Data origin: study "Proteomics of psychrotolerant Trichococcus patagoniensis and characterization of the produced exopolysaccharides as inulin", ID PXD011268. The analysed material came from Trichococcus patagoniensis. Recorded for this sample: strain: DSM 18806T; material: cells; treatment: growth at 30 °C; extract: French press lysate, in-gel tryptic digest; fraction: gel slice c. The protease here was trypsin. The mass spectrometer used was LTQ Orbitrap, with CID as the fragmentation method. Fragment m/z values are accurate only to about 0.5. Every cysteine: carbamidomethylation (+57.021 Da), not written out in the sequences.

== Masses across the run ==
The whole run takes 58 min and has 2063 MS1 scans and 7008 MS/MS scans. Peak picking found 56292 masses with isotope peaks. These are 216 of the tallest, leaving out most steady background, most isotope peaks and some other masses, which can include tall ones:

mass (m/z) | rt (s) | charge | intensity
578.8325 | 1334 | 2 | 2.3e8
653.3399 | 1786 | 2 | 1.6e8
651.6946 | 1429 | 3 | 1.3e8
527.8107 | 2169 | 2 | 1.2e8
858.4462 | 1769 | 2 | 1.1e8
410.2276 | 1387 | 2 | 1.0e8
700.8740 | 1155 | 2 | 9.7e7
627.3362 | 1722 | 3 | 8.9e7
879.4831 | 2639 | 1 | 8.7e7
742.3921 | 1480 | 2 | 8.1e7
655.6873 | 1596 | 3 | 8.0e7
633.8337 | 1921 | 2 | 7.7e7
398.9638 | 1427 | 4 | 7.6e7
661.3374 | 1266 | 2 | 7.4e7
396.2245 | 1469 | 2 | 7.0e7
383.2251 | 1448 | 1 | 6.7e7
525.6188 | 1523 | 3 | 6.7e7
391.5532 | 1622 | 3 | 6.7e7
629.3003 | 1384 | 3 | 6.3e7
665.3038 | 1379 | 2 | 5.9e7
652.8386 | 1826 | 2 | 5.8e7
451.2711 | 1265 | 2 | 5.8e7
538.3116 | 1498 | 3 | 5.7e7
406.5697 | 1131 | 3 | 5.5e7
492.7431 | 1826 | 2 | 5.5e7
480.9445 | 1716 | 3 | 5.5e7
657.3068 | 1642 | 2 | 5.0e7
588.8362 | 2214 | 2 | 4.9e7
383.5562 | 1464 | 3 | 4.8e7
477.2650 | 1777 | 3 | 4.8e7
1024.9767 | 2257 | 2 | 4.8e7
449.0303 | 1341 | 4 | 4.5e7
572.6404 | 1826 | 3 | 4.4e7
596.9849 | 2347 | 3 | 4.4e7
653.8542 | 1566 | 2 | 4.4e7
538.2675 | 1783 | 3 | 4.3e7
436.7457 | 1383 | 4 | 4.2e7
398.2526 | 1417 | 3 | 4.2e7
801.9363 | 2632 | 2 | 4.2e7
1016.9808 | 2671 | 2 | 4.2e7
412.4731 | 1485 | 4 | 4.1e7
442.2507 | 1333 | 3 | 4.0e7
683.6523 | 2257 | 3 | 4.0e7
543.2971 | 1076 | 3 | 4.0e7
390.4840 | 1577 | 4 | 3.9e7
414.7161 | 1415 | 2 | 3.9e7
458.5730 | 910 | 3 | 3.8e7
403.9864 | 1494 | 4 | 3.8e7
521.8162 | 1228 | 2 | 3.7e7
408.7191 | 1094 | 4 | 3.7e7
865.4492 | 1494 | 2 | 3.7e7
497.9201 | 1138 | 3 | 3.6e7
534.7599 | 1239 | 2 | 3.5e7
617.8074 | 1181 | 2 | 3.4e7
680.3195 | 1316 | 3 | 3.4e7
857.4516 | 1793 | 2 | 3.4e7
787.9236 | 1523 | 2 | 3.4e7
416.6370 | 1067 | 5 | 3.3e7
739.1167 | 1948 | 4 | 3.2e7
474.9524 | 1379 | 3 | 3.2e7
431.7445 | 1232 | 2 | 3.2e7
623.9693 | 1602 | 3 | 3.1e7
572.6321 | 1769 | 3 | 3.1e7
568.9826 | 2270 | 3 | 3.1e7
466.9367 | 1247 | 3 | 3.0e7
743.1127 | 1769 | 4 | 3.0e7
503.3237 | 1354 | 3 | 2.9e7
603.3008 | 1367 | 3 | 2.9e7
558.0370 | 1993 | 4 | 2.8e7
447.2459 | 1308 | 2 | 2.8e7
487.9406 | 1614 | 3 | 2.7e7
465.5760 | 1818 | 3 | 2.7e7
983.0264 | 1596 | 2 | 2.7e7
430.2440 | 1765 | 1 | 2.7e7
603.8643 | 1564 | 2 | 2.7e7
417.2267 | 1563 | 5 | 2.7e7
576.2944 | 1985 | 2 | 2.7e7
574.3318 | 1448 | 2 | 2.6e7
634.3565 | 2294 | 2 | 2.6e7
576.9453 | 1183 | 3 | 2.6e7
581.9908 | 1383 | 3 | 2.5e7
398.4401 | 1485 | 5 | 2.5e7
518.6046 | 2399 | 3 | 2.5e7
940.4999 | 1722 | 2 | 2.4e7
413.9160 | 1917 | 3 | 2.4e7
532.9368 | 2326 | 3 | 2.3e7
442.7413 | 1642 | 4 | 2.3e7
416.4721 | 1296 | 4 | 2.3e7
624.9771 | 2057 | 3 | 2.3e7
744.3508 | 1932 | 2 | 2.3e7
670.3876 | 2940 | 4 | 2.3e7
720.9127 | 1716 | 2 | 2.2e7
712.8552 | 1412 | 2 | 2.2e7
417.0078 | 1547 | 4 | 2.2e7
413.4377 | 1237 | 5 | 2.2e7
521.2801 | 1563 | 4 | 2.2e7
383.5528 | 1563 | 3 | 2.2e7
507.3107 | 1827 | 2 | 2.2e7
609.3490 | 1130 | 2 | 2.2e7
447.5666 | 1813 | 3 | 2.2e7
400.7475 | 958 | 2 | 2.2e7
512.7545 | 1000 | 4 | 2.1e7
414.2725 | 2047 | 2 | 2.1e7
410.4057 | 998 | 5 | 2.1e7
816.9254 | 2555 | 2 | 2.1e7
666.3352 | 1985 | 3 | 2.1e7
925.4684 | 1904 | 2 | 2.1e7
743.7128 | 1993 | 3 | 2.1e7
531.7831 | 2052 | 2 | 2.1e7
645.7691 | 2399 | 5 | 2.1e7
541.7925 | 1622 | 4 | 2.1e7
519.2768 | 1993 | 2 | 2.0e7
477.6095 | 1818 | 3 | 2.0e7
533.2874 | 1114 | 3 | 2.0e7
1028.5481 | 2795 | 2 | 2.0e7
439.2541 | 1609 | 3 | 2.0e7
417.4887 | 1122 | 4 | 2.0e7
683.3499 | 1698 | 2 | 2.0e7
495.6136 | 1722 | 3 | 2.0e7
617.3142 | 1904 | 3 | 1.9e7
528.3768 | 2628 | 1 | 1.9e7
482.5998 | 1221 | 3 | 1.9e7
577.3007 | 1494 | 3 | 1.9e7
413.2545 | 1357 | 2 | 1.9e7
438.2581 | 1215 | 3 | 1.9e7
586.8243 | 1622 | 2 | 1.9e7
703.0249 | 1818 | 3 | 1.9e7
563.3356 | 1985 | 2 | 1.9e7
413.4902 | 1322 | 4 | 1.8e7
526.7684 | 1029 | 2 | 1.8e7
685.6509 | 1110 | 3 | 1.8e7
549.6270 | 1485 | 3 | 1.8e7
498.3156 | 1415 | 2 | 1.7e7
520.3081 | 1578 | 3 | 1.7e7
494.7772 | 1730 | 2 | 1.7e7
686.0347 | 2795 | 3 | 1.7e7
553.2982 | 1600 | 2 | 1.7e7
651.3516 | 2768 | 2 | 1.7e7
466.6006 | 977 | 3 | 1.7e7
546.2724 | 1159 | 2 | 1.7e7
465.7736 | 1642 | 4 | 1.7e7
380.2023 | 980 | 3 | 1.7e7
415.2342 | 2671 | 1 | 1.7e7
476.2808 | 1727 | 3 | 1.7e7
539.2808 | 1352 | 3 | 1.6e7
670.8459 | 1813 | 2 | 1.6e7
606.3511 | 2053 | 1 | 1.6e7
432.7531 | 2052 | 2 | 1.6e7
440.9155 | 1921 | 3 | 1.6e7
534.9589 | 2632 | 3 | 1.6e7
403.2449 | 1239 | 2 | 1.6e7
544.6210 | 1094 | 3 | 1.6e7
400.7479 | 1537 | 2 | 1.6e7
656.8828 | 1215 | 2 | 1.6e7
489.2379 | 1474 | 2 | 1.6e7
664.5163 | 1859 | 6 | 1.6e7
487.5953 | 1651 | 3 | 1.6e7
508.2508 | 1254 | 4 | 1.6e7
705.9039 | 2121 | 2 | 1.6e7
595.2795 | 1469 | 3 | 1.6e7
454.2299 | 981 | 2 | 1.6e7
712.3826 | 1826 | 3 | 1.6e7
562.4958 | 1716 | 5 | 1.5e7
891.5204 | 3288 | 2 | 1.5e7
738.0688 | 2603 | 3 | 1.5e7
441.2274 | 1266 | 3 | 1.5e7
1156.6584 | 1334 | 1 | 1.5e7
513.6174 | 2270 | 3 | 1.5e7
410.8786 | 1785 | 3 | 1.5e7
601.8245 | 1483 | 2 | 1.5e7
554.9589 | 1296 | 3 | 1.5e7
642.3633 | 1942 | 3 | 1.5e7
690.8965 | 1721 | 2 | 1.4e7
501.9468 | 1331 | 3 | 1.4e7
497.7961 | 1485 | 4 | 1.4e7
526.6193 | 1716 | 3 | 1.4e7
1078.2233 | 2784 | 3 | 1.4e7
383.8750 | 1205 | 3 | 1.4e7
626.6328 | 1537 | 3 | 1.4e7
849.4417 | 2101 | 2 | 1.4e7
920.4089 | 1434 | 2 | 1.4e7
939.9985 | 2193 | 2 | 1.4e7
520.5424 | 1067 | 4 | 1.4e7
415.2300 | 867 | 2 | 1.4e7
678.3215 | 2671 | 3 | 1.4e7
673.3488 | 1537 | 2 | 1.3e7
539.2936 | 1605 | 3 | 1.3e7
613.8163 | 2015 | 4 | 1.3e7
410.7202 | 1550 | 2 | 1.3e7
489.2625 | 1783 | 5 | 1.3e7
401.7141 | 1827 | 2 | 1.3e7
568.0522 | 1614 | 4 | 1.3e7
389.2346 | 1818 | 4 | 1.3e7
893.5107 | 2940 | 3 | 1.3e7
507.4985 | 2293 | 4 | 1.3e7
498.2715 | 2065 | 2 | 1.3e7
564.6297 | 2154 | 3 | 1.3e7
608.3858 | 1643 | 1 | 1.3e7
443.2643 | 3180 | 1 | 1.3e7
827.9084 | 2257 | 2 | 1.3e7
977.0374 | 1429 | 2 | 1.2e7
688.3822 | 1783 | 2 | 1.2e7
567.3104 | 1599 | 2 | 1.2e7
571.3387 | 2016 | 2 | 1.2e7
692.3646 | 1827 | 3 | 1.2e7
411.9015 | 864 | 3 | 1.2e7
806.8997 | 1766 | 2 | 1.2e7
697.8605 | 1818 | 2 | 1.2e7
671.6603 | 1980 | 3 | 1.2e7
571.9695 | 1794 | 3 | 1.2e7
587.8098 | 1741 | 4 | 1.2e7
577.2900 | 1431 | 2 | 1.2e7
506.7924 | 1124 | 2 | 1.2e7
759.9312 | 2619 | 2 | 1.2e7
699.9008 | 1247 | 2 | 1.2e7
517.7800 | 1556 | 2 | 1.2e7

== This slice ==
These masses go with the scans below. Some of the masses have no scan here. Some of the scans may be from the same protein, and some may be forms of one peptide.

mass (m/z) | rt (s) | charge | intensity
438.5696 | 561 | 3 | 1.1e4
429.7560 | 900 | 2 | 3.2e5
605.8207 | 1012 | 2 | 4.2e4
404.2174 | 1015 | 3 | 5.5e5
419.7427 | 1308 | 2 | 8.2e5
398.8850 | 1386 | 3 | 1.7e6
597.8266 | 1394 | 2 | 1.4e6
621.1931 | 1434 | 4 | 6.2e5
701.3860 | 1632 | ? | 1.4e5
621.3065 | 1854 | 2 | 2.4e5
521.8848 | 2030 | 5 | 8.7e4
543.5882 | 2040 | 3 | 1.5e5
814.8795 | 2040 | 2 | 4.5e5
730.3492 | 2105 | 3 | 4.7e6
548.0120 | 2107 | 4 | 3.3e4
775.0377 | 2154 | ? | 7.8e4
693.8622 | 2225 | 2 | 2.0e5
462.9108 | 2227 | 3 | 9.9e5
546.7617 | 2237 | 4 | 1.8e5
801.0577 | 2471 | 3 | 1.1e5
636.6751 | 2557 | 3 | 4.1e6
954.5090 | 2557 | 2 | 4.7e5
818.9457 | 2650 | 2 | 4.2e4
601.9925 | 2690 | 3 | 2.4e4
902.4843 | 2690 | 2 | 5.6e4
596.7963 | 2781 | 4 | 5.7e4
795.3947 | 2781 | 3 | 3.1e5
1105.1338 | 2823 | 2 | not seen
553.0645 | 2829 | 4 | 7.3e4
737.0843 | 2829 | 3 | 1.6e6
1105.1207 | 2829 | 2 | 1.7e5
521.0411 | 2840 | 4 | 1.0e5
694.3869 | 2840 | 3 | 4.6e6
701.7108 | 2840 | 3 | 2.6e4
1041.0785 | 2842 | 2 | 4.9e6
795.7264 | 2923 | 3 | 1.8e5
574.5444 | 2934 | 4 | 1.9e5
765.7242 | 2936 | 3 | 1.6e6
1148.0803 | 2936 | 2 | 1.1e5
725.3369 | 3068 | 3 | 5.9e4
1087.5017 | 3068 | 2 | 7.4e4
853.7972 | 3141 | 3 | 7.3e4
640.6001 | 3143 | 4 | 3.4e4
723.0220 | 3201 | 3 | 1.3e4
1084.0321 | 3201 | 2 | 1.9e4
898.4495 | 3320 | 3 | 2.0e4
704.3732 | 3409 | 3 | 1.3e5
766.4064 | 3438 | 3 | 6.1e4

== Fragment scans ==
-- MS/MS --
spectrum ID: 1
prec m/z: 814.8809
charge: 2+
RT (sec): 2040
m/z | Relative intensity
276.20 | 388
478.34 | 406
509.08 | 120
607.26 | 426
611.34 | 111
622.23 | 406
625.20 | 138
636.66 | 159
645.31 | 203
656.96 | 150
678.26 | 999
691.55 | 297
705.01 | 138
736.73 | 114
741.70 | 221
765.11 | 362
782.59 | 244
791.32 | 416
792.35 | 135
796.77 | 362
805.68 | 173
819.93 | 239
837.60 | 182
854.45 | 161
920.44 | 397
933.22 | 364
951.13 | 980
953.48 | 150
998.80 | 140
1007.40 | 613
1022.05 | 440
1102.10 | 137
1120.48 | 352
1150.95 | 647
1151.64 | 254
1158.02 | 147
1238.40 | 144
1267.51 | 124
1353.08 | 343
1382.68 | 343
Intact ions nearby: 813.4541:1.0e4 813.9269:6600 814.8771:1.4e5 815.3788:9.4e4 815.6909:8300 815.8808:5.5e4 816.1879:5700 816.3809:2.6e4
Fragment ions:
276.20  y2 +TR
478.34  y4 +SD
607.26  y5 +E
678.26  y6 +A
791.32  y7 +I
920.44  y8 +E
1007.40  y9 +S
1120.48  y10 +L
1267.51  y11 +M[Oxidation]
1382.68  y12 +D
765.11  y13++ +F
509.08  b4
622.23  b5 +L
1238.40  b11
805.68  parent-H2O++
792.35  y7 isotope
Top candidate: VFDM[Oxidation]LSEIAESDTR
Conf.: very strong
Protein: Citrate synthase (C8U37_101224, A0A2T5IRC6)

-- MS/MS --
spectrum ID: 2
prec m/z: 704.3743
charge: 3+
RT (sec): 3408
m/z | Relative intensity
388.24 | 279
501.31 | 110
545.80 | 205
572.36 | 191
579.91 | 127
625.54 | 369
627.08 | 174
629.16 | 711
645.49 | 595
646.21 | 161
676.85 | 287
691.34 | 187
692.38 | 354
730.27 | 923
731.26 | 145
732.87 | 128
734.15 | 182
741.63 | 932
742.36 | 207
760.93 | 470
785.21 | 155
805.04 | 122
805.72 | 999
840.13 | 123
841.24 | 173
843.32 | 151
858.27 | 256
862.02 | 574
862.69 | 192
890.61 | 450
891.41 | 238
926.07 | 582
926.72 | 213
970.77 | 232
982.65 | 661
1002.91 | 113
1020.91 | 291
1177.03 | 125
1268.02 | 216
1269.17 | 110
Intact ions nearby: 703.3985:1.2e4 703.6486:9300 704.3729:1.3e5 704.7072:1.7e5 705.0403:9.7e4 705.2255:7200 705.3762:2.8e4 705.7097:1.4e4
Fragment ions:
388.24  y4
501.31  y5 +I
572.36  y6 +A
629.16  y7 +G
730.27  y8 +T
843.32  y9 +I
627.08  y12++ +YSC
676.85  y13++ +V
734.15  y14++ +D
785.21  y15++ +T
841.24  y16++ +L
970.77  y19++ +AST
858.27  b9
691.34  b13++
741.63  b14++ +T
805.72  b16++ +GA
862.02  b17++ +I
890.61  b18++ +G
926.07  b19++ +A
982.65  b20++ +L
625.54  b12-H2O++
732.87  b14-H2O++
545.80  y11++ or b11-H2O++
731.26  y8 isotope
Top candidate: VAASTLTDVYSCITGAIGALK
Conf.: very strong
Protein: Citrate synthase (C8U37_101224, A0A2T5IRC6)

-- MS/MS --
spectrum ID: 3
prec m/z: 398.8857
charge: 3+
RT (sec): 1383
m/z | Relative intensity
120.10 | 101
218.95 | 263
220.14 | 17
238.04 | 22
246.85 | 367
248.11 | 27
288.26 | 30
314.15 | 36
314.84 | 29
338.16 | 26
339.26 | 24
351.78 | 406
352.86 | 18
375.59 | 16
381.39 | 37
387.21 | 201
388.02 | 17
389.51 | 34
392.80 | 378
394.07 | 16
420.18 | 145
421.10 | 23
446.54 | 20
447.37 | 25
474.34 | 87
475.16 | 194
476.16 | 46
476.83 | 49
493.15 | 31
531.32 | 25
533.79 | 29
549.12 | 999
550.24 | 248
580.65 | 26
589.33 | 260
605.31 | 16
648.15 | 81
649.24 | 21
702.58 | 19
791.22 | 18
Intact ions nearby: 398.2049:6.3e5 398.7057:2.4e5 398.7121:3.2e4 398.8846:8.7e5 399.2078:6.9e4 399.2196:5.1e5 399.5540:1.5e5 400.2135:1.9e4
Fragment ions:
288.26  y2 +LR
387.21  y3 +V
474.34  y4 +S
605.31  y5 +M
351.78  y6++ +P
420.18  y7++ +H
476.83  y8++ +L
533.79  y9++ +N
493.15  b4
246.85  b4++
338.16  b3-H2O
475.16  b4-H2O
392.80  parent-H2O+++
388.02  y3 isotope
Top candidate: QNLHPMSVLR
Conf.: very strong
Protein: Citrate synthase (C8U37_101224, A0A2T5IRC6)

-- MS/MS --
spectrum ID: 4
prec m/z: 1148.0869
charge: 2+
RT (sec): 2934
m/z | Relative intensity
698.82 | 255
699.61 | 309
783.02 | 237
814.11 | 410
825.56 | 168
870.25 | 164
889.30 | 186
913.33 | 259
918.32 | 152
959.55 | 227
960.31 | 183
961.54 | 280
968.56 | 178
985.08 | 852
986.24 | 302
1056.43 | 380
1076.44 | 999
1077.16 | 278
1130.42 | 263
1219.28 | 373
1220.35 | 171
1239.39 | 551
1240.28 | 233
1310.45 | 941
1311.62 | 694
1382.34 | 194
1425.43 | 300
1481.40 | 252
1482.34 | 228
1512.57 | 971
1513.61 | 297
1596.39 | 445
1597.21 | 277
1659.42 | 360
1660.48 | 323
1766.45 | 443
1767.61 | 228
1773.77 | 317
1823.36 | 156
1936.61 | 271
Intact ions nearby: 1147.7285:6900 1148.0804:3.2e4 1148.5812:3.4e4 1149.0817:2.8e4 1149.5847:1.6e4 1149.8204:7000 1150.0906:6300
Fragment ions:
814.11  y8
913.33  y9 +V
1076.44  y10 +Y
1239.39  y11 +Y
1310.45  y12 +A
1425.43  y13 +D
1512.57  y14 +S
1659.42  y15 +F
1773.77  y16 +N
783.02  b6
870.25  b7 +S
985.08  b8 +D
1056.43  b9 +A
1219.28  b10 +Y
1382.34  b11 +Y
1481.40  b12 +V
1596.39  b13 +D
1766.45  b15 +AV
1823.36  b16 +G
968.56  y17++ or b17++
1936.61  y17 or b17
986.24  b8 isotope
1220.35  b10 isotope
1240.28  y11 isotope
1311.62  y12 isotope
1482.34  b12 isotope
1513.61  y14 isotope
1597.21  b13 isotope
1660.48  y15 isotope
1767.61  b15 isotope
Top candidate: KETYNFSDAYYVDAVGLLVK
Conf.: very strong
Protein: Amino acid ABC transporter substrate-binding protein (PAAT family) (C8U37_11425, A0A2T5IHG3)

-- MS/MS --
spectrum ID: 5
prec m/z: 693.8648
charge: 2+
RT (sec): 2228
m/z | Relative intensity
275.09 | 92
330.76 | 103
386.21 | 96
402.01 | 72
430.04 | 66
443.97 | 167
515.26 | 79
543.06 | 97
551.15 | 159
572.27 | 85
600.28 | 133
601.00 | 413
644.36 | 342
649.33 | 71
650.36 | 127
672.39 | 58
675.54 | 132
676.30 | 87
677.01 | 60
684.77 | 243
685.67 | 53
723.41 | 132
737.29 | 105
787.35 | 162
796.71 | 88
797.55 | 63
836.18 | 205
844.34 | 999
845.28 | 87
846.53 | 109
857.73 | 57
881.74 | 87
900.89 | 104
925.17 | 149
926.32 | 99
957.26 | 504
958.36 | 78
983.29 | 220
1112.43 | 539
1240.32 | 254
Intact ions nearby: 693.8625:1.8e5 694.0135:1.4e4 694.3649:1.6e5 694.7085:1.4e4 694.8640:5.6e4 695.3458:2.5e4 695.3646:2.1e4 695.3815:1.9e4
Fragment ions:
275.09  y2 +QK
551.15  y4 +FE
650.36  y5 +V
787.35  y6 +H
844.34  y7 +G
957.26  y8 +L
601.00  y10++ +GW
644.36  y11++ +S
430.04  b4
543.06  b5 +L
600.28  b6 +G
737.29  b7 +H
836.18  b8 +V
983.29  b9 +F
1112.43  b10 +E
1240.32  b11 +Q
402.01  a4
515.26  a5
572.27  y9++ or a6
684.77  parent-H2O++
845.28  y7 isotope
958.36  y8 isotope
Top candidate: VSGWLGHVFEQK
Conf.: very strong
Protein: Citrate synthase (C8U37_101224, A0A2T5IRC6)

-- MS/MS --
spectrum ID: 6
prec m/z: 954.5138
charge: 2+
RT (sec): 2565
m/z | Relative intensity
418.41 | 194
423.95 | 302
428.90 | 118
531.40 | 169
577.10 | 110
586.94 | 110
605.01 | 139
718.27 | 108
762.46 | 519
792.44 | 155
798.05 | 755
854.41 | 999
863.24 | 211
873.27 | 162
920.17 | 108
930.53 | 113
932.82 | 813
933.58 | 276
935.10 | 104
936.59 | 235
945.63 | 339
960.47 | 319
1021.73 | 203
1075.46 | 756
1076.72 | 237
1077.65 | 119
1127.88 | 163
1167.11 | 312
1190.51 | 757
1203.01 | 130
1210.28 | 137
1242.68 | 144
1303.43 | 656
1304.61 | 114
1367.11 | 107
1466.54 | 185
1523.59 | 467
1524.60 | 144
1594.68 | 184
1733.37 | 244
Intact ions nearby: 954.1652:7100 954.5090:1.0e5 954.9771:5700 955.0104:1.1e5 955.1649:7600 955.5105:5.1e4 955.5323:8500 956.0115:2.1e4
Fragment ions:
418.41  y3 +KDR
531.40  y4 +L
873.27  y7 +TQI
960.47  y8 +S
1075.46  y9 +D
1190.51  y10 +D
1303.43  y11 +L
1466.54  y12 +Y
1523.59  y13 +G
762.46  y13++
1594.68  y14 +A
798.05  y14++
854.41  y15++ +L
605.01  b6
718.27  b7 +L
423.95  b5-H2O
930.53  b9-H2O
577.10  a6
945.63  parent-H2O++
1304.61  y11 isotope
1524.60  y13 isotope
Top candidate: SILAGYLDDSTQILKDR
Conf.: very strong
Protein: Amino acid ABC transporter substrate-binding protein (PAAT family) (C8U37_11425, A0A2T5IHG3)

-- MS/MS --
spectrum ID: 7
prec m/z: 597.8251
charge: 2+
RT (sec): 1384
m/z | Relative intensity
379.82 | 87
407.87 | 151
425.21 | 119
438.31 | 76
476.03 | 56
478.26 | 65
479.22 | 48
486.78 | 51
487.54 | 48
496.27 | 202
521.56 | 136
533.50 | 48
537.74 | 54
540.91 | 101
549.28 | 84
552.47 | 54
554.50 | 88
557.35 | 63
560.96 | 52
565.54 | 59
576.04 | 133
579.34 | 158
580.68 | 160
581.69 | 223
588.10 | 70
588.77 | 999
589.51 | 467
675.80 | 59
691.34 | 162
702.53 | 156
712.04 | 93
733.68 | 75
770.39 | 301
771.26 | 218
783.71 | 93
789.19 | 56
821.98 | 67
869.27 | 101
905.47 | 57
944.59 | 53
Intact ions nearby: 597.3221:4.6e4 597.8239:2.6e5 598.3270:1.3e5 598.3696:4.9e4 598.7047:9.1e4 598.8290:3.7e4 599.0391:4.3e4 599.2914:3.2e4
Fragment ions:
702.53  y6
588.77  parent-H2O++
Top candidate: QNLHPMSVLR
Conf.: weak
Protein: Citrate synthase (C8U37_101224, A0A2T5IRC6), if the peptide is right

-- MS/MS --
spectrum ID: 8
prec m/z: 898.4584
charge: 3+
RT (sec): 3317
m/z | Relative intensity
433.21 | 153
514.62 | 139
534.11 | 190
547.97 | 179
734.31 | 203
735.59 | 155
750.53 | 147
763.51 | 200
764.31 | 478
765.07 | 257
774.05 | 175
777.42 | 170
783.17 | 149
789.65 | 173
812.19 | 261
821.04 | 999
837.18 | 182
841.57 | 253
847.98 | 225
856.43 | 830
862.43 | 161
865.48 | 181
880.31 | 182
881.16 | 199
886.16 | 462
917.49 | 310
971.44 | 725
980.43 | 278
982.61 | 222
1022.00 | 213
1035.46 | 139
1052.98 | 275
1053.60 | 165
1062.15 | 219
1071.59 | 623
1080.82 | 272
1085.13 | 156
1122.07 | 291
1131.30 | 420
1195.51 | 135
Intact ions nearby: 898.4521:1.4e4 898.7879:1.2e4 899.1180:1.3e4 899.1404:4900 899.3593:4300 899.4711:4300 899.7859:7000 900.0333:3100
Fragment ions:
433.21  y3 +EER
534.11  y4 +T
734.31  y6 +TV
881.16  y7 +F
982.61  y8 +T
1085.13  y19++
764.31  b14++
856.43  b16++ +IA
980.43  b18++ +TF
1080.82  b20++ +TV
1131.30  b21++ +T
1195.51  b22++ +E
1022.00  b19-H2O++
1071.59  b20-H2O++
1122.07  b21-H2O++
821.04  y14++ or b15++
971.44  y17++ or b18-H2O++
1035.46  b10-H2O or y9-H2O
1053.60  b10 or y9
Top candidate: TRGPLLDNGEVDM[Oxidation]IIATFTVTEER
Conf.: strong
Protein: Amino acid ABC transporter substrate-binding protein (PAAT family) (C8U37_11425, A0A2T5IHG3)

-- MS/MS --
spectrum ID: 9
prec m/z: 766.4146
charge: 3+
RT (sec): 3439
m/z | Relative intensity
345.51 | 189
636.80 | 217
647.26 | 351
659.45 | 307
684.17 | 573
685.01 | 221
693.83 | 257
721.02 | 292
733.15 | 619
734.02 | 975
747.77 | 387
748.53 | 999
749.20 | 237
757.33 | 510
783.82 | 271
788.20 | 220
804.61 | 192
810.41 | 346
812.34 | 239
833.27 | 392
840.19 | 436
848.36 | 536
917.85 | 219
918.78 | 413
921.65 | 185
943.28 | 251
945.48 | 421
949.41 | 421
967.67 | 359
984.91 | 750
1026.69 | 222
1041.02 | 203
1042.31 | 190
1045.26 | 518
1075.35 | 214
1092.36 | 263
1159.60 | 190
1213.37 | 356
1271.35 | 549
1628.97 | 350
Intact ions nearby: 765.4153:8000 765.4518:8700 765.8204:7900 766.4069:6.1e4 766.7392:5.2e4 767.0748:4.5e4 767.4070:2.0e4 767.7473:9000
Fragment ions: no assignments
Top candidate: not identified

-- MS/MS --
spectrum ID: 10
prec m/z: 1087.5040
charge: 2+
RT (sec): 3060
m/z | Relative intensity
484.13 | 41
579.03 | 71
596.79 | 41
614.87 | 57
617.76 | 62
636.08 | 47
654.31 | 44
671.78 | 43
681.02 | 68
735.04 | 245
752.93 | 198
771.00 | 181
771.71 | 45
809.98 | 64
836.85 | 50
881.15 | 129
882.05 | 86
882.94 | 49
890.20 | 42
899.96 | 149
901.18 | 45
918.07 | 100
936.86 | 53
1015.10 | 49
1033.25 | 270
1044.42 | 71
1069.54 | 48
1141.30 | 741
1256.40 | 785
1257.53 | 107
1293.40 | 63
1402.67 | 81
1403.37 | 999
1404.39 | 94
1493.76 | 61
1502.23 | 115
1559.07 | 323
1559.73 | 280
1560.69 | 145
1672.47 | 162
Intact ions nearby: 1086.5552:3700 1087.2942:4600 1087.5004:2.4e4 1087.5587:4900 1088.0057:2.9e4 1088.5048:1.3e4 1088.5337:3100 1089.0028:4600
Fragment ions:
681.02  y5
809.98  y6 +E
881.15  y7 +A
1044.42  y8 +Y
1141.30  y9 +P
1256.40  y10 +D
1403.37  y11 +F
1502.23  y12 +V
1672.47  y14 +LG
836.85  y14++
936.86  y16++ +SL
918.07  b9
1033.25  b10 +D
1293.40  b12 +PY
1493.76  b14 +AE
484.13  b5-H2O
654.31  b7-H2O
890.20  a9
771.00  b8 or y13-H2O++
882.05  y7 isotope
1257.53  y10 isotope
1404.39  y11 isotope
Top candidate: TTVSLLGVFDPYAEDM[Oxidation]DER
Conf.: very strong
Protein: Citrate synthase (C8U37_101224, A0A2T5IRC6)

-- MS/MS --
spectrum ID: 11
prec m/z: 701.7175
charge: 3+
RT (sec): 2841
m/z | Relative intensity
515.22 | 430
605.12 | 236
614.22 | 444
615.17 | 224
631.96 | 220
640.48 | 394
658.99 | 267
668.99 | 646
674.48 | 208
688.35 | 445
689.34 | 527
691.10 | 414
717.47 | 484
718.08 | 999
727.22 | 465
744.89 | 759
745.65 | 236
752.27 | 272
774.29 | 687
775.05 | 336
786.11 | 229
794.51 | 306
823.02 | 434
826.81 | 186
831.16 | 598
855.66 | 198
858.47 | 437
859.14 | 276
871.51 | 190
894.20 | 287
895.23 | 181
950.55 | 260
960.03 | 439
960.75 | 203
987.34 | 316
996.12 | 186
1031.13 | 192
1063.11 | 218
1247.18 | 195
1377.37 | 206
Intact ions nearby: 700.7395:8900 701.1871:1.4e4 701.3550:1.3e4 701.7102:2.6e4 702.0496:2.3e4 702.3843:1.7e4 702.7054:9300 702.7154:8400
Fragment ions:
515.22  y5
614.22  y6 +V
727.22  y7 +L
631.96  y12++
1377.37  y13 +D
689.34  y13++
718.08  y14++ +G
774.29  y15++ +L
831.16  y16++ +I
960.03  y18++ +EE
668.99  b6
1063.11  b10
794.51  b15++
894.20  b9-H2O
615.17  y6 isotope
Top candidate: LAEEILGDAEAIELVPVTAK, carrying a sodium ion in place of a proton (+21.982 Da) at an undetermined site
Conf.: strong
Protein: Amino acid ABC transporter substrate-binding protein (PAAT family) (C8U37_11425, A0A2T5IHG3)

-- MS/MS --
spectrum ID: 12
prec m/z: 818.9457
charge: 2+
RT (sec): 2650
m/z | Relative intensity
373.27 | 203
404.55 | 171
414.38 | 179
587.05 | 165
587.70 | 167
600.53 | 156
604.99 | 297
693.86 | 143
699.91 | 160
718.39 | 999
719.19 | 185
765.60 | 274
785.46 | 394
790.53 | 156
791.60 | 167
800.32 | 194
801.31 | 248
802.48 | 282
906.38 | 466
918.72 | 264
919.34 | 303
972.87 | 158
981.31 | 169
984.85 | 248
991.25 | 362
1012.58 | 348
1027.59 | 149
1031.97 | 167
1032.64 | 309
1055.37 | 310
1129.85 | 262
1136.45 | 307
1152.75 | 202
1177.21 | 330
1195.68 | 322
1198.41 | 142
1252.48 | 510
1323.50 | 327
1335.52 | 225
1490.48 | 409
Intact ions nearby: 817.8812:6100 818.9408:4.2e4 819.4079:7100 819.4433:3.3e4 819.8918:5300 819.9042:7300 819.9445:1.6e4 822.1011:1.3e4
Relative to scan 6, this peptide measures about 271.14 Da lighter. Shared peaks include that scan's b6 and b7. Moved by the same mass: that scan's y10 to 919.34 (y8 here), y11 to 1032.64 (y9 here), y12 to 1195.68 (y10 here), y13 to 1252.48 (y11 here), y14 to 1323.50 (y12 here).
Fragment ions:
373.27  y3 +ILK
919.34  y8
1032.64  y9 +L
1195.68  y10 +Y
1252.48  y11 +G
1323.50  y12 +A
604.99  b6
718.39  b7 +L
1136.45  b11
1490.48  b14 +QIL
587.05  b6-H2O
719.19  b7 isotope
Top candidate: SILAGYLDDSTQILK
Conf.: very strong
Protein: Amino acid ABC transporter substrate-binding protein (PAAT family) (C8U37_11425, A0A2T5IHG3)

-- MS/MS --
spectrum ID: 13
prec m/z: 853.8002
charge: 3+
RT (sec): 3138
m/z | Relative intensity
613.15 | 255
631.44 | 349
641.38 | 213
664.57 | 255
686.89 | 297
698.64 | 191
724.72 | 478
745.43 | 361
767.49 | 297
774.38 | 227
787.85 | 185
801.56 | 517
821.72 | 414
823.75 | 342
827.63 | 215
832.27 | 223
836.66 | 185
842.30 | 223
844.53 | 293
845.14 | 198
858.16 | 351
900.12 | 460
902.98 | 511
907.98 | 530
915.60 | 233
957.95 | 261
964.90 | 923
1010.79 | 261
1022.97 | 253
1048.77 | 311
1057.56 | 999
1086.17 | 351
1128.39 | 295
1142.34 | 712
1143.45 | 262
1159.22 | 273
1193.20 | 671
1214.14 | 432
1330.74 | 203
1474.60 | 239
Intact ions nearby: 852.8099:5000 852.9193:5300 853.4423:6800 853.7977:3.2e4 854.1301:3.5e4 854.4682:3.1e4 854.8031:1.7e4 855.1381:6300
Fragment ions:
631.44  y6
745.43  y7 +N
844.53  y8 +V
902.98  y17++
1159.22  y22++
907.98  b17++
964.90  b18++ +N
1057.56  b20++ +NA
1086.17  b21++ +G
1193.20  b23++ +IT
827.63  y8-NH3
1048.77  b20-H2O++
Top candidate: EIVSQAKELFGSVDVLVNNAGITR
Conf.: strong
Protein: 3-oxoacyl-[acyl-carrier-protein] reductase (C8U37_10975, A0A2T5IKF3)

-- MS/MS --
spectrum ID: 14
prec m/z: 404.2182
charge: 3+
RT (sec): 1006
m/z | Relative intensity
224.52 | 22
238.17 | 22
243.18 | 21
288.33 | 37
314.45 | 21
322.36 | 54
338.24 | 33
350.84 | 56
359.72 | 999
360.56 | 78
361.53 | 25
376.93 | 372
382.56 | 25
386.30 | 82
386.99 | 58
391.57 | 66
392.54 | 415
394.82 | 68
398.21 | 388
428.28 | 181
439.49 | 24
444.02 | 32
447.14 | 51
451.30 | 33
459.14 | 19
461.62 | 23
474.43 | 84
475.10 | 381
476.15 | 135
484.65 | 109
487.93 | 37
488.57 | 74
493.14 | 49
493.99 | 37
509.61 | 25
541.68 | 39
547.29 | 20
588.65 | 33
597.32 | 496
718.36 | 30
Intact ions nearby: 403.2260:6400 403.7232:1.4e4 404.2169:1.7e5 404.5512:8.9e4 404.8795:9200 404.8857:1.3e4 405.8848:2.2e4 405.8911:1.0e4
Against scan 3, this peptide measures about 16.00 Da heavier. Shared peaks include that scan's b4, y2 and y4. Shifted by that mass, divided by the ion's charge: that scan's y6++ to 359.72, y7++ to 428.28, y8++ to 484.65.
Fragment ions:
288.33  y2 +LR
474.43  y4 +SV
718.36  y6 +PM[Oxidation]
359.72  y6++
428.28  y7++ +H
484.65  y8++ +L
243.18  b2 +QN
493.14  b4 +LH
338.24  b3-H2O
398.21  parent-H2O+++
Top candidate: QNLHPM[Oxidation]SVLR
Conf.: very strong
Protein: Citrate synthase (C8U37_101224, A0A2T5IRC6)

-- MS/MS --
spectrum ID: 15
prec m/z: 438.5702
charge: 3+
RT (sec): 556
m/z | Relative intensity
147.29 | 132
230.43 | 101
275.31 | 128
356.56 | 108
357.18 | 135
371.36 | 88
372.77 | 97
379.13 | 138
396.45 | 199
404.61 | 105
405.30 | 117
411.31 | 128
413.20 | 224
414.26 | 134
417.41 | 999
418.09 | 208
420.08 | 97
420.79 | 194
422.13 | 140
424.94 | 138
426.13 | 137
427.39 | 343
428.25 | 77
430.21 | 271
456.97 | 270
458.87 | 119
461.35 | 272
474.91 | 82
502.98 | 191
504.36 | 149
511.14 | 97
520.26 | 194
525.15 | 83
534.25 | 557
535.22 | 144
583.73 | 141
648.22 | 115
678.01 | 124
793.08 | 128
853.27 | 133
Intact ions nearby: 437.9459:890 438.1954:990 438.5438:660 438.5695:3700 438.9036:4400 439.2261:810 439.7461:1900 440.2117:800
Fragment ions:
147.29  y1 +K
275.31  y2 +K
461.35  y4 +AD
534.25  y9++
427.39  b7++
520.26  b9++ +AD
504.36  b4-H2O
Top candidate: FVKM[Oxidation]M[Oxidation]AIADKK
Conf.: very strong
Protein: Uncharacterized protein (C8U37_12048, A0A2T5IDB9)

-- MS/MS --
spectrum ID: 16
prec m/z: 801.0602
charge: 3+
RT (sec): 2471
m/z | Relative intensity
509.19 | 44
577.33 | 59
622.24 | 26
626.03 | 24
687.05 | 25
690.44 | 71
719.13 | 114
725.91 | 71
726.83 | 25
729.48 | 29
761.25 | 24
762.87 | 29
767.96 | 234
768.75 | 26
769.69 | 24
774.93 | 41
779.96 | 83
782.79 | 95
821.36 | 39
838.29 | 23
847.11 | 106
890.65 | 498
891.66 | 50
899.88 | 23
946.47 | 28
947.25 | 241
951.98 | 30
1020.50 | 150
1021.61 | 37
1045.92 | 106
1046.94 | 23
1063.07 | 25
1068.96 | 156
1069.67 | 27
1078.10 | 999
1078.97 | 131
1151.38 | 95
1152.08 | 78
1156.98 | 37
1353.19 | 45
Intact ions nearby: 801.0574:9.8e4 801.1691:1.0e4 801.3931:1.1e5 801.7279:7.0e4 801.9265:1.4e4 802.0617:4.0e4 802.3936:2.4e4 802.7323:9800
Fragment ions:
577.33  y5
690.44  y12++
725.91  y13++ +A
782.79  y14++ +I
847.11  y15++ +E
890.65  y16++ +S
1020.50  y18++ +M[Oxidation]L
1078.10  y19++ +D
767.96  y20+++ +F
509.19  b4
622.24  b5 +L
838.29  b7 +SE
1068.96  y19-H2O++
719.13  y19+++ or b13-H2O++
947.25  y8 or y17++
1151.38  b10 or y20++
Top candidate: VFDM[Oxidation]LSEIAESDTRDVPGYLK
Conf.: very strong
Protein: Citrate synthase (C8U37_101224, A0A2T5IRC6)

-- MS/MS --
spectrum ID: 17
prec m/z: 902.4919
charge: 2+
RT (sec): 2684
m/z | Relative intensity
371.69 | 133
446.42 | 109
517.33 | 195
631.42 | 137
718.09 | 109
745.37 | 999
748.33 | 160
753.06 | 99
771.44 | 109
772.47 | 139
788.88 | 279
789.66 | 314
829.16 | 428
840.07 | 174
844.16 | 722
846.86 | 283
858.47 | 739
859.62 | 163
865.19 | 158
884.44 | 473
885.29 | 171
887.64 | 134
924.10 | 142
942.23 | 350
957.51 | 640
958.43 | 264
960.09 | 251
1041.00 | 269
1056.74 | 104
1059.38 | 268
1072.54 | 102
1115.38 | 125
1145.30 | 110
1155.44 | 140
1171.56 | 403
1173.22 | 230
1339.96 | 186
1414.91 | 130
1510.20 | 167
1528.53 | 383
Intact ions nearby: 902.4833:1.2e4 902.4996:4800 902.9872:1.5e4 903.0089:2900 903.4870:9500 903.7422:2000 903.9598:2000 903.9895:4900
Against scan 13, this peptide measures about 755.41 Da lighter. The peaks in common include that scan's y6, y7 and y8.
Fragment ions:
517.33  y5
631.42  y6 +N
745.37  y7 +N
844.16  y8 +V
957.51  y9 +L
1171.56  y11 +DV
748.33  b7
1059.38  b10 +VLV
1528.53  b15
772.47  y15-H2O++
942.23  b9-H2O
1155.44  b11-H2O
829.16  b8-H2O or y16-H2O++
958.43  y9 isotope
Top candidate: ELFGSVDVLVNNAGITR
Conf.: very strong
Protein: 3-oxoacyl-[acyl-carrier-protein] reductase (C8U37_10975, A0A2T5IKF3)

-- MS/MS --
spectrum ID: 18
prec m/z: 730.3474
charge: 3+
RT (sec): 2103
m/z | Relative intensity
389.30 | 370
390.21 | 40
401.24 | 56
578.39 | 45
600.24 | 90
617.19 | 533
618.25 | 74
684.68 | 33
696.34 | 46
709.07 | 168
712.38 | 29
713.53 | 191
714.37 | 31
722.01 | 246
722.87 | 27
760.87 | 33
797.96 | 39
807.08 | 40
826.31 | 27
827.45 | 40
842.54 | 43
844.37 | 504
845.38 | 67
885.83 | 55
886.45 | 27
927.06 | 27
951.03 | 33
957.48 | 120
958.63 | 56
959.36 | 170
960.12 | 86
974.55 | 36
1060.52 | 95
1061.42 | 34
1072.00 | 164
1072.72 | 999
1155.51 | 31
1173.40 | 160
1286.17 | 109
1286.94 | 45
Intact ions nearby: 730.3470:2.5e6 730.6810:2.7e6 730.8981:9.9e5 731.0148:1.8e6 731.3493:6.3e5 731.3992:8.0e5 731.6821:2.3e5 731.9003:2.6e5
Fragment ions:
401.24  y7++
959.36  y9 +TG
1072.72  y10 +L
974.55  y17++
389.30  b3 +KLM[Oxidation]
957.48  b17++
696.34  y6-H2O
390.21  b3 isotope
Top candidate: KLM[Oxidation]GFDVFYLTGSDEHGQ[Deamidated]K
Conf.: strong
Protein: Methionine--tRNA ligase (metG, A0A2T5IPC9)

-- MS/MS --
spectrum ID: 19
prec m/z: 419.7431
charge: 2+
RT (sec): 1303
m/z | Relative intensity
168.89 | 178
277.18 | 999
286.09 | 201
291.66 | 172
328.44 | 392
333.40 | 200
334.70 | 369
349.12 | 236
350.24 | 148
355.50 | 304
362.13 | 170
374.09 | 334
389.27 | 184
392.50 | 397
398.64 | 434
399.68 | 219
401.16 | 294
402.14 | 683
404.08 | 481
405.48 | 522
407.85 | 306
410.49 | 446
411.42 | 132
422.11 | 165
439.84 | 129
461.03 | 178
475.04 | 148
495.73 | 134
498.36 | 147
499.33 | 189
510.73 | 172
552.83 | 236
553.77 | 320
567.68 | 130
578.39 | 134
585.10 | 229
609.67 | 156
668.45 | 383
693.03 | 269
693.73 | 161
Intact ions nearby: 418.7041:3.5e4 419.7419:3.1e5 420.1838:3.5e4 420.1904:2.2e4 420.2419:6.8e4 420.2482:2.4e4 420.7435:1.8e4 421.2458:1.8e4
Fragment ions:
277.18  y5++
668.45  y6 +D
334.70  y6++
286.09  b3 +GLD
410.49  parent-H2O++
Top candidate: GLDPIAPR
Conf.: moderate
Protein: Citrate synthase (C8U37_101224, A0A2T5IRC6), if the peptide is right

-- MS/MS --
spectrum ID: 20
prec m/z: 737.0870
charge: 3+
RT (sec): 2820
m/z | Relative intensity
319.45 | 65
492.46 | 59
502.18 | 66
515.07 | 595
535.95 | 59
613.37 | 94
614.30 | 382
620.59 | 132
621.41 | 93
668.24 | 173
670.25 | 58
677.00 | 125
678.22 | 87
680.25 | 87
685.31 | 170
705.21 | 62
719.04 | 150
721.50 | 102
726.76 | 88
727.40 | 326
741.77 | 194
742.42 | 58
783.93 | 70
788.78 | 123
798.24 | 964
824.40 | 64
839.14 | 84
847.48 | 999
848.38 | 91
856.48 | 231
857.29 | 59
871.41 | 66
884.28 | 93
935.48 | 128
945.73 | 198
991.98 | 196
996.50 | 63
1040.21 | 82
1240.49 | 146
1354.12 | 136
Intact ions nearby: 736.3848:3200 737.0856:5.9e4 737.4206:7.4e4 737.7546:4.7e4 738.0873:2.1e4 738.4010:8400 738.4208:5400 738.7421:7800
Against scan 11, the neutral mass is about 106.11 Da heavier. The peaks in common include scan 11's y5, y6 and y7. Moved by the same mass, divided by the ion's charge: scan 11's b15++ to 847.48 (b16++ here), y16++ to 884.28 (y17++ here).
Fragment ions:
515.07  y5
614.30  y6 +V
727.40  y7 +L
856.48  y8 +E
884.28  y17++
741.77  b14++
798.24  b15++ +L
847.48  b16++ +V
945.73  b18++ +PV
996.50  b19++ +T
668.24  b13-H2O++
839.14  b16-H2O++
620.59  y12++ or b12++
1240.49  b12 or y12
857.29  y8 isotope
Top candidate: KLAEEILGDAEAIELVPVTAK
Conf.: very strong
Protein: Amino acid ABC transporter substrate-binding protein (PAAT family) (C8U37_11425, A0A2T5IHG3)

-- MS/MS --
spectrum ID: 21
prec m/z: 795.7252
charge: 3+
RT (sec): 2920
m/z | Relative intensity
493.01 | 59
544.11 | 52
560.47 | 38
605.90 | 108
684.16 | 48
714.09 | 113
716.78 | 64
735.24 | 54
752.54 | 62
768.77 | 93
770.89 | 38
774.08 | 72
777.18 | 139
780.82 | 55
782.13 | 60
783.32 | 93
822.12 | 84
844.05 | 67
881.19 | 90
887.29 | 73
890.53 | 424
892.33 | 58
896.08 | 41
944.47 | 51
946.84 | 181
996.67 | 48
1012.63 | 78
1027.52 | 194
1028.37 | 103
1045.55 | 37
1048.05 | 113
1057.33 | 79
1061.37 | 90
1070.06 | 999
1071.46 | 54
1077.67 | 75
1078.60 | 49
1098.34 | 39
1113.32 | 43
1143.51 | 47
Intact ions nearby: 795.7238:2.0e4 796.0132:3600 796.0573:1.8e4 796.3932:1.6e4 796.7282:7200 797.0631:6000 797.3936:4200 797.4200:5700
Compared with scan 16, this peptide measures about 16.01 Da lighter. The peaks in common include scan 16's y16++. Shifted by that mass, divided by the ion's charge: scan 16's b4 to 493.01, b5 to 605.90, b7 to 822.12, y19++ to 1070.06.
Fragment ions:
782.13  y14++
890.53  y16++ +SE
946.84  y17++ +L
1070.06  y19++ +DM
1143.51  y20++ +F
493.01  b4
605.90  b5 +L
822.12  b7 +SE
881.19  y16-H2O++
1061.37  y19-NH3++ or y19-H2O++
Top candidate: VFDMLSEIAESDTRDVPGYLK
Conf.: strong
Protein: Citrate synthase (C8U37_101224, A0A2T5IRC6)

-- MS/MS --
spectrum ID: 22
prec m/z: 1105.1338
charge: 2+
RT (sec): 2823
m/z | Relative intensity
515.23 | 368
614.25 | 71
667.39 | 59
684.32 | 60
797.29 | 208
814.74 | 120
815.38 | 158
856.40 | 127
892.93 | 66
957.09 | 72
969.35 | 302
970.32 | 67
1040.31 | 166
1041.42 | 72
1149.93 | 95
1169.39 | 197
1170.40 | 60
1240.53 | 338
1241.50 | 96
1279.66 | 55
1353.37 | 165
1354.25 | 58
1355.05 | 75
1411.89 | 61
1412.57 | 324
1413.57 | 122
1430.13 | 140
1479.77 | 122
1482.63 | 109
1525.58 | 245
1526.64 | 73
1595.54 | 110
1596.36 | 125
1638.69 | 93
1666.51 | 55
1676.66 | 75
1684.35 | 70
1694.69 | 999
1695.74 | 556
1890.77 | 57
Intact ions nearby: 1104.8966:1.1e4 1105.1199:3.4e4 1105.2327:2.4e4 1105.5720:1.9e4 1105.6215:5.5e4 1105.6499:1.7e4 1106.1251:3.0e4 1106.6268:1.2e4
Same neutral mass as scan 20, at another charge and at about the same time. Recurring here: scan 20's y5, y6 and y8.
Fragment ions:
515.23  y5
614.25  y6 +V
856.40  y8 +EL
1240.53  y12
1412.57  y14 +GD
1525.58  y15 +L
1638.69  y16 +I
684.32  b6
797.29  b7 +L
1040.31  b10 +GDA
1353.37  b13 +EAI
1482.63  b14 +E
1595.54  b15 +L
1694.69  b16 +V
1890.77  b18 +PV
1676.66  b16-H2O
969.35  y9 or b9
1169.39  b11 or y11
1041.42  b10 isotope
1241.50  y12 isotope
1354.25  b13 isotope
1413.57  y14 isotope
1526.64  y15 isotope
1596.36  b15 isotope
1695.74  b16 isotope
Top candidate: KLAEEILGDAEAIELVPVTAK
Conf.: strong
Protein: Amino acid ABC transporter substrate-binding protein (PAAT family) (C8U37_11425, A0A2T5IHG3)

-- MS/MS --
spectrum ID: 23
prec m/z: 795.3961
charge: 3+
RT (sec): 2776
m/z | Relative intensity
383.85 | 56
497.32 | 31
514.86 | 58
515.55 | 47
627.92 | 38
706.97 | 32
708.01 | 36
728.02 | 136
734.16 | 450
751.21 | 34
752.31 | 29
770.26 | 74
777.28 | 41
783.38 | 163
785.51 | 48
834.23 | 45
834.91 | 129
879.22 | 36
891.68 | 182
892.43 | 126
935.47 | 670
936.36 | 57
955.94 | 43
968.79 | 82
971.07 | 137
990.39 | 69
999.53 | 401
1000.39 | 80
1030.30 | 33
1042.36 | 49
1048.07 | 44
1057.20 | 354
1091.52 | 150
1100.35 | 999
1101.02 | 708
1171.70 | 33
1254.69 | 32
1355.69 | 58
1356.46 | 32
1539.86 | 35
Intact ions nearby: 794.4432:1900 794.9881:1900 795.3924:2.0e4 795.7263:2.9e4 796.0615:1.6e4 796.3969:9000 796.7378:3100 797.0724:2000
Fragment ions:
1254.69  y11
627.92  y11++
1355.69  y12 +T
1539.86  y14 +AL
770.26  y14++
892.43  y17++ +DGA
935.47  y18++ +S
971.07  y19++ +A
999.53  y20++ +G
1057.20  y21++ +D
1100.35  y22++ +S
734.16  y22+++
891.68  b18++
1048.07  y21-H2O++
1091.52  y22-H2O++
728.02  y22-H2O+++
834.91  b17++ or y16++
Top candidate: AISDGASDGAALTFDEFIAEAGKK
Conf.: strong
Protein: 5'-methylthioadenosine/S-adenosylhomocysteine nucleosidase (mtnN, A0A2T5IR48)

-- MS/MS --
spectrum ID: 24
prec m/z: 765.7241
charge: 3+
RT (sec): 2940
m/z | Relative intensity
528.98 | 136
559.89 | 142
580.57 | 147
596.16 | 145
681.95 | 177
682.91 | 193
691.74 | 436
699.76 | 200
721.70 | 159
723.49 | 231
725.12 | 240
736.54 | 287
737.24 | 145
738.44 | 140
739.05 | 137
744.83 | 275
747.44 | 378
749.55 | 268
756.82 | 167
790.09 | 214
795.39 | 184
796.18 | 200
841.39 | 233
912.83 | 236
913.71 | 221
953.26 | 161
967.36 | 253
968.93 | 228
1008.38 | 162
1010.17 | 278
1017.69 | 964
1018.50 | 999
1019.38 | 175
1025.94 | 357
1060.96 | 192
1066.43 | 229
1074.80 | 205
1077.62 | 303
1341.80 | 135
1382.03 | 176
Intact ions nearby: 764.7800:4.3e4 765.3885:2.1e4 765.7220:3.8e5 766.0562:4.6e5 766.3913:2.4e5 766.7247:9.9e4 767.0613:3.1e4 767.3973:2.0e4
Fragment ions:
756.82  y14++
528.98  b9++
691.74  b11++ +YY
912.83  b16++
1025.94  b18++ +LL
967.36  b8-H2O
682.91  b11-H2O++
968.93  b17++ or y17++
Top candidate: KETYNFSDAYYVDAVGLLVK
Conf.: strong
Protein: Amino acid ABC transporter substrate-binding protein (PAAT family) (C8U37_11425, A0A2T5IHG3)

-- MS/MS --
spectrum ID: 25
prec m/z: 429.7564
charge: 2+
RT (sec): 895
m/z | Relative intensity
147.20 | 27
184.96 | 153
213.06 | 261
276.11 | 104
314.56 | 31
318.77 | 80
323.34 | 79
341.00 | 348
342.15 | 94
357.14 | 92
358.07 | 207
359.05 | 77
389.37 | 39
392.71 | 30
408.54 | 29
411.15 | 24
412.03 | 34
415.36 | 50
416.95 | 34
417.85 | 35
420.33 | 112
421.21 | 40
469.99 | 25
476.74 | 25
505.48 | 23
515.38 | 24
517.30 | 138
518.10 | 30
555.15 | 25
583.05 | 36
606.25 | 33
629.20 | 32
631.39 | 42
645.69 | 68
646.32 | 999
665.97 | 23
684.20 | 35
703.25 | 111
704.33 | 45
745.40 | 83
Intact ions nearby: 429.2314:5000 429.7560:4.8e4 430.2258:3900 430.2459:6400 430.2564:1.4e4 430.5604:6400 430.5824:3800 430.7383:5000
Fragment ions:
276.11  y2 +TR
517.30  y4 +QI
646.32  y5 +E
745.40  y6 +V
213.06  b2 +IV
342.15  b3 +E
684.20  b6 +QIT
629.20  y5-NH3
518.10  y4 isotope
Top candidate: IVEQITR
Conf.: very strong
Protein: 5'-methylthioadenosine/S-adenosylhomocysteine nucleosidase (mtnN, A0A2T5IR48)

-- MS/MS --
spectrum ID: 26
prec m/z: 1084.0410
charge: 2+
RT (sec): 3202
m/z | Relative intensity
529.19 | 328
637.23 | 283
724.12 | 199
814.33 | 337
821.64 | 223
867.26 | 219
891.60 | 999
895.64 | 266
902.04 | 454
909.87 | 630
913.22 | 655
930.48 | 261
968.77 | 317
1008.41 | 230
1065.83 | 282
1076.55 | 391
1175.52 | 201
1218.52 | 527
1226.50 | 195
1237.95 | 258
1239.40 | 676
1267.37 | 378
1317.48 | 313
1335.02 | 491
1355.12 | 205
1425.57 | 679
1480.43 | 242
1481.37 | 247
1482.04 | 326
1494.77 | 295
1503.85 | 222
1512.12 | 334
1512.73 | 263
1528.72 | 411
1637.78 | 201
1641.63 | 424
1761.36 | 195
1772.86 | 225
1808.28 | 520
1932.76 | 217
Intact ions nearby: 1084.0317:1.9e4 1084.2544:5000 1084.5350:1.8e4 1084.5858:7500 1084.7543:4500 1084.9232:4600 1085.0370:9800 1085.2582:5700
Against scan 4, this peptide measures about 128.09 Da lighter. Recurring here: scan 4's y8, y9, y10, y11, y13 and y14.
Fragment ions:
529.19  y5
814.33  y8 +DAV
913.22  y9 +V
1076.55  y10 +Y
1239.40  y11 +Y
1425.57  y13 +DA
1512.73  y14 +S
968.77  y17++ +YNF
1494.77  y14-H2O
637.23  b5-H2O
724.12  b6-H2O
Top candidate: ETYNFSDAYYVDAVGLLVK
Conf.: strong
Protein: Amino acid ABC transporter substrate-binding protein (PAAT family) (C8U37_11425, A0A2T5IHG3)

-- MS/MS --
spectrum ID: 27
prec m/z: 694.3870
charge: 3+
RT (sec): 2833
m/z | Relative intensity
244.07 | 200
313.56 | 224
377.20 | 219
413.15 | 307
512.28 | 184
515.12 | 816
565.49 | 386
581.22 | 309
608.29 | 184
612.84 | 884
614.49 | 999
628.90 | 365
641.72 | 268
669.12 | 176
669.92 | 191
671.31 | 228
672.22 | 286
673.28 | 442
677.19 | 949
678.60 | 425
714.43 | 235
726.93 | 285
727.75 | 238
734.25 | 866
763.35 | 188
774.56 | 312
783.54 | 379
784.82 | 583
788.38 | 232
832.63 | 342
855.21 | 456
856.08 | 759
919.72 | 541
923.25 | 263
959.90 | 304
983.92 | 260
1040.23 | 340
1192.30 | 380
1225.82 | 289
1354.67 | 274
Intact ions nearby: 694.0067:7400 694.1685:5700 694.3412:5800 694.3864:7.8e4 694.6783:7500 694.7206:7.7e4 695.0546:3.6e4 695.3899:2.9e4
Relative to scan 11, the neutral mass is about 21.99 Da lighter. Recurring here: that scan's y5 and y6. Moved by the same mass, divided by the ion's charge: scan 11's y13++ to 678.60, y15++ to 763.35.
Fragment ions:
515.12  y5
614.49  y6 +V
678.60  y13++
763.35  y15++ +LG
1354.67  b13
734.25  b14++ +L
832.63  b16++ +VP
Top candidate: LAEEILGDAEAIELVPVTAK
Conf.: strong
Protein: Amino acid ABC transporter substrate-binding protein (PAAT family) (C8U37_11425, A0A2T5IHG3)

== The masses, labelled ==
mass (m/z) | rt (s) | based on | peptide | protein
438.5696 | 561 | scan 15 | FVKM[Oxidation]M[Oxidation]AIADKK | Uncharacterized protein (A0A2T5IDB9)
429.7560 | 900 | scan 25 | IVEQITR | mtnN
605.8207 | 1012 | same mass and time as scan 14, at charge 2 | QNLHPM[Oxidation]SVLR | Citrate synthase (A0A2T5IRC6)
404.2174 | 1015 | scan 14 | QNLHPM[Oxidation]SVLR | Citrate synthase (A0A2T5IRC6)
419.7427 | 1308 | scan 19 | GLDPIAPR (uncertain) | Citrate synthase (A0A2T5IRC6), if the peptide is right
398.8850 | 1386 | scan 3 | QNLHPMSVLR | Citrate synthase (A0A2T5IRC6)
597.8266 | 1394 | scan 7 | QNLHPMSVLR (uncertain) | Citrate synthase (A0A2T5IRC6), if the peptide is right
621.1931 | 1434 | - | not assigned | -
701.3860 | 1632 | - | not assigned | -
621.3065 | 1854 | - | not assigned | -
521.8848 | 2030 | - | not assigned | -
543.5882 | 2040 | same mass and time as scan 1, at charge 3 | VFDM[Oxidation]LSEIAESDTR | Citrate synthase (A0A2T5IRC6)
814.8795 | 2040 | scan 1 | VFDM[Oxidation]LSEIAESDTR | Citrate synthase (A0A2T5IRC6)
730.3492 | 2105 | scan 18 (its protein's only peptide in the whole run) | KLM[Oxidation]GFDVFYLTGSDEHGQ[Deamidated]K | metG (rests on one peptide)
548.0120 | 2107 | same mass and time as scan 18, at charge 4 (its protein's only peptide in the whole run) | KLM[Oxidation]GFDVFYLTGSDEHGQ[Deamidated]K | metG (rests on one peptide)
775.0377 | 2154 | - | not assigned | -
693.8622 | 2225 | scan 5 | VSGWLGHVFEQK | Citrate synthase (A0A2T5IRC6)
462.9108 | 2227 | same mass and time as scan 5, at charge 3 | VSGWLGHVFEQK | Citrate synthase (A0A2T5IRC6)
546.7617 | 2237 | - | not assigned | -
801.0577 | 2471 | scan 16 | VFDM[Oxidation]LSEIAESDTRDVPGYLK | Citrate synthase (A0A2T5IRC6)
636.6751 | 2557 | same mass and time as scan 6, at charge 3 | SILAGYLDDSTQILKDR | Amino acid ABC transporter substrate-binding protein (PAAT family) (A0A2T5IHG3)
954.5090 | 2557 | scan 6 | SILAGYLDDSTQILKDR | Amino acid ABC transporter substrate-binding protein (PAAT family) (A0A2T5IHG3)
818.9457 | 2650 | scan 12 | SILAGYLDDSTQILK | Amino acid ABC transporter substrate-binding protein (PAAT family) (A0A2T5IHG3)
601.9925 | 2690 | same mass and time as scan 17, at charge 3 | ELFGSVDVLVNNAGITR | 3-oxoacyl-[acyl-carrier-protein] reductase (A0A2T5IKF3)
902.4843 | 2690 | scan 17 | ELFGSVDVLVNNAGITR | 3-oxoacyl-[acyl-carrier-protein] reductase (A0A2T5IKF3)
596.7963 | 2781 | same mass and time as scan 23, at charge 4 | AISDGASDGAALTFDEFIAEAGKK | mtnN
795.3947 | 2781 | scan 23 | AISDGASDGAALTFDEFIAEAGKK | mtnN
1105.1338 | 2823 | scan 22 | KLAEEILGDAEAIELVPVTAK | Amino acid ABC transporter substrate-binding protein (PAAT family) (A0A2T5IHG3)
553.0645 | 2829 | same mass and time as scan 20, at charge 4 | KLAEEILGDAEAIELVPVTAK | Amino acid ABC transporter substrate-binding protein (PAAT family) (A0A2T5IHG3)
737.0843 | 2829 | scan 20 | KLAEEILGDAEAIELVPVTAK | Amino acid ABC transporter substrate-binding protein (PAAT family) (A0A2T5IHG3)
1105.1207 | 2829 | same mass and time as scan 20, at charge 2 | KLAEEILGDAEAIELVPVTAK | Amino acid ABC transporter substrate-binding protein (PAAT family) (A0A2T5IHG3)
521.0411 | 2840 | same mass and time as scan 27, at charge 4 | LAEEILGDAEAIELVPVTAK | Amino acid ABC transporter substrate-binding protein (PAAT family) (A0A2T5IHG3)
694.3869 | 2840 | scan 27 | LAEEILGDAEAIELVPVTAK | Amino acid ABC transporter substrate-binding protein (PAAT family) (A0A2T5IHG3)
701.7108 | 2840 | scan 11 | LAEEILGDAEAIELVPVTAK with a sodium ion in place of a proton (+21.982 Da); the site is not settled | Amino acid ABC transporter substrate-binding protein (PAAT family) (A0A2T5IHG3)
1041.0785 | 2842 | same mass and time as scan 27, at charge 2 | LAEEILGDAEAIELVPVTAK | Amino acid ABC transporter substrate-binding protein (PAAT family) (A0A2T5IHG3)
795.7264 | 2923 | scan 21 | VFDMLSEIAESDTRDVPGYLK | Citrate synthase (A0A2T5IRC6)
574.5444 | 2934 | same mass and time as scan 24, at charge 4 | KETYNFSDAYYVDAVGLLVK | Amino acid ABC transporter substrate-binding protein (PAAT family) (A0A2T5IHG3)
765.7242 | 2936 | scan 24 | KETYNFSDAYYVDAVGLLVK | Amino acid ABC transporter substrate-binding protein (PAAT family) (A0A2T5IHG3)
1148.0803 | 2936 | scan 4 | KETYNFSDAYYVDAVGLLVK | Amino acid ABC transporter substrate-binding protein (PAAT family) (A0A2T5IHG3)
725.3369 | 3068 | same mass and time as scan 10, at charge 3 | TTVSLLGVFDPYAEDM[Oxidation]DER | Citrate synthase (A0A2T5IRC6)
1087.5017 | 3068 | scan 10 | TTVSLLGVFDPYAEDM[Oxidation]DER | Citrate synthase (A0A2T5IRC6)
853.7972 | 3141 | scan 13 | EIVSQAKELFGSVDVLVNNAGITR | 3-oxoacyl-[acyl-carrier-protein] reductase (A0A2T5IKF3)
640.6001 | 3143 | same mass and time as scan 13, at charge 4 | EIVSQAKELFGSVDVLVNNAGITR | 3-oxoacyl-[acyl-carrier-protein] reductase (A0A2T5IKF3)
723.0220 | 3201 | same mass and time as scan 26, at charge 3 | ETYNFSDAYYVDAVGLLVK | Amino acid ABC transporter substrate-binding protein (PAAT family) (A0A2T5IHG3)
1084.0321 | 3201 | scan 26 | ETYNFSDAYYVDAVGLLVK | Amino acid ABC transporter substrate-binding protein (PAAT family) (A0A2T5IHG3)
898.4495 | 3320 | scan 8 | TRGPLLDNGEVDM[Oxidation]IIATFTVTEER | Amino acid ABC transporter substrate-binding protein (PAAT family) (A0A2T5IHG3)
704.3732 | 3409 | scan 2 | VAASTLTDVYSCITGAIGALK | Citrate synthase (A0A2T5IRC6)
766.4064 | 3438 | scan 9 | not assigned | -

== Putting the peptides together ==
- Scans 1, 2, 3, 5, 10, 14, 16 and 21: 6 peptides of Citrate synthase (C8U37_101224, A0A2T5IRC6). These scans cover residues 87-115, 195-215, 226-246 and 337-348 of its 382 residues. Scans 7 and 19 may belong here too.
- Scans 4, 6, 8, 11, 12, 20, 22, 24, 26 and 27: 7 peptides of Amino acid ABC transporter substrate-binding protein (PAAT family) (C8U37_11425, A0A2T5IHG3). These scans cover residues 85-149 and 216-232 of its 277 residues.
- Scans 13 and 17: 2 peptides of 3-oxoacyl-[acyl-carrier-protein] reductase (C8U37_10975, A0A2T5IKF3). These scans cover residues 70-93 of its 243 residues.
- Scans 23 and 25: 2 peptides of 5'-methylthioadenosine/S-adenosylhomocysteine nucleosidase (mtnN, A0A2T5IR48). These scans cover residues 124-130 and 193-216 of its 230 residues.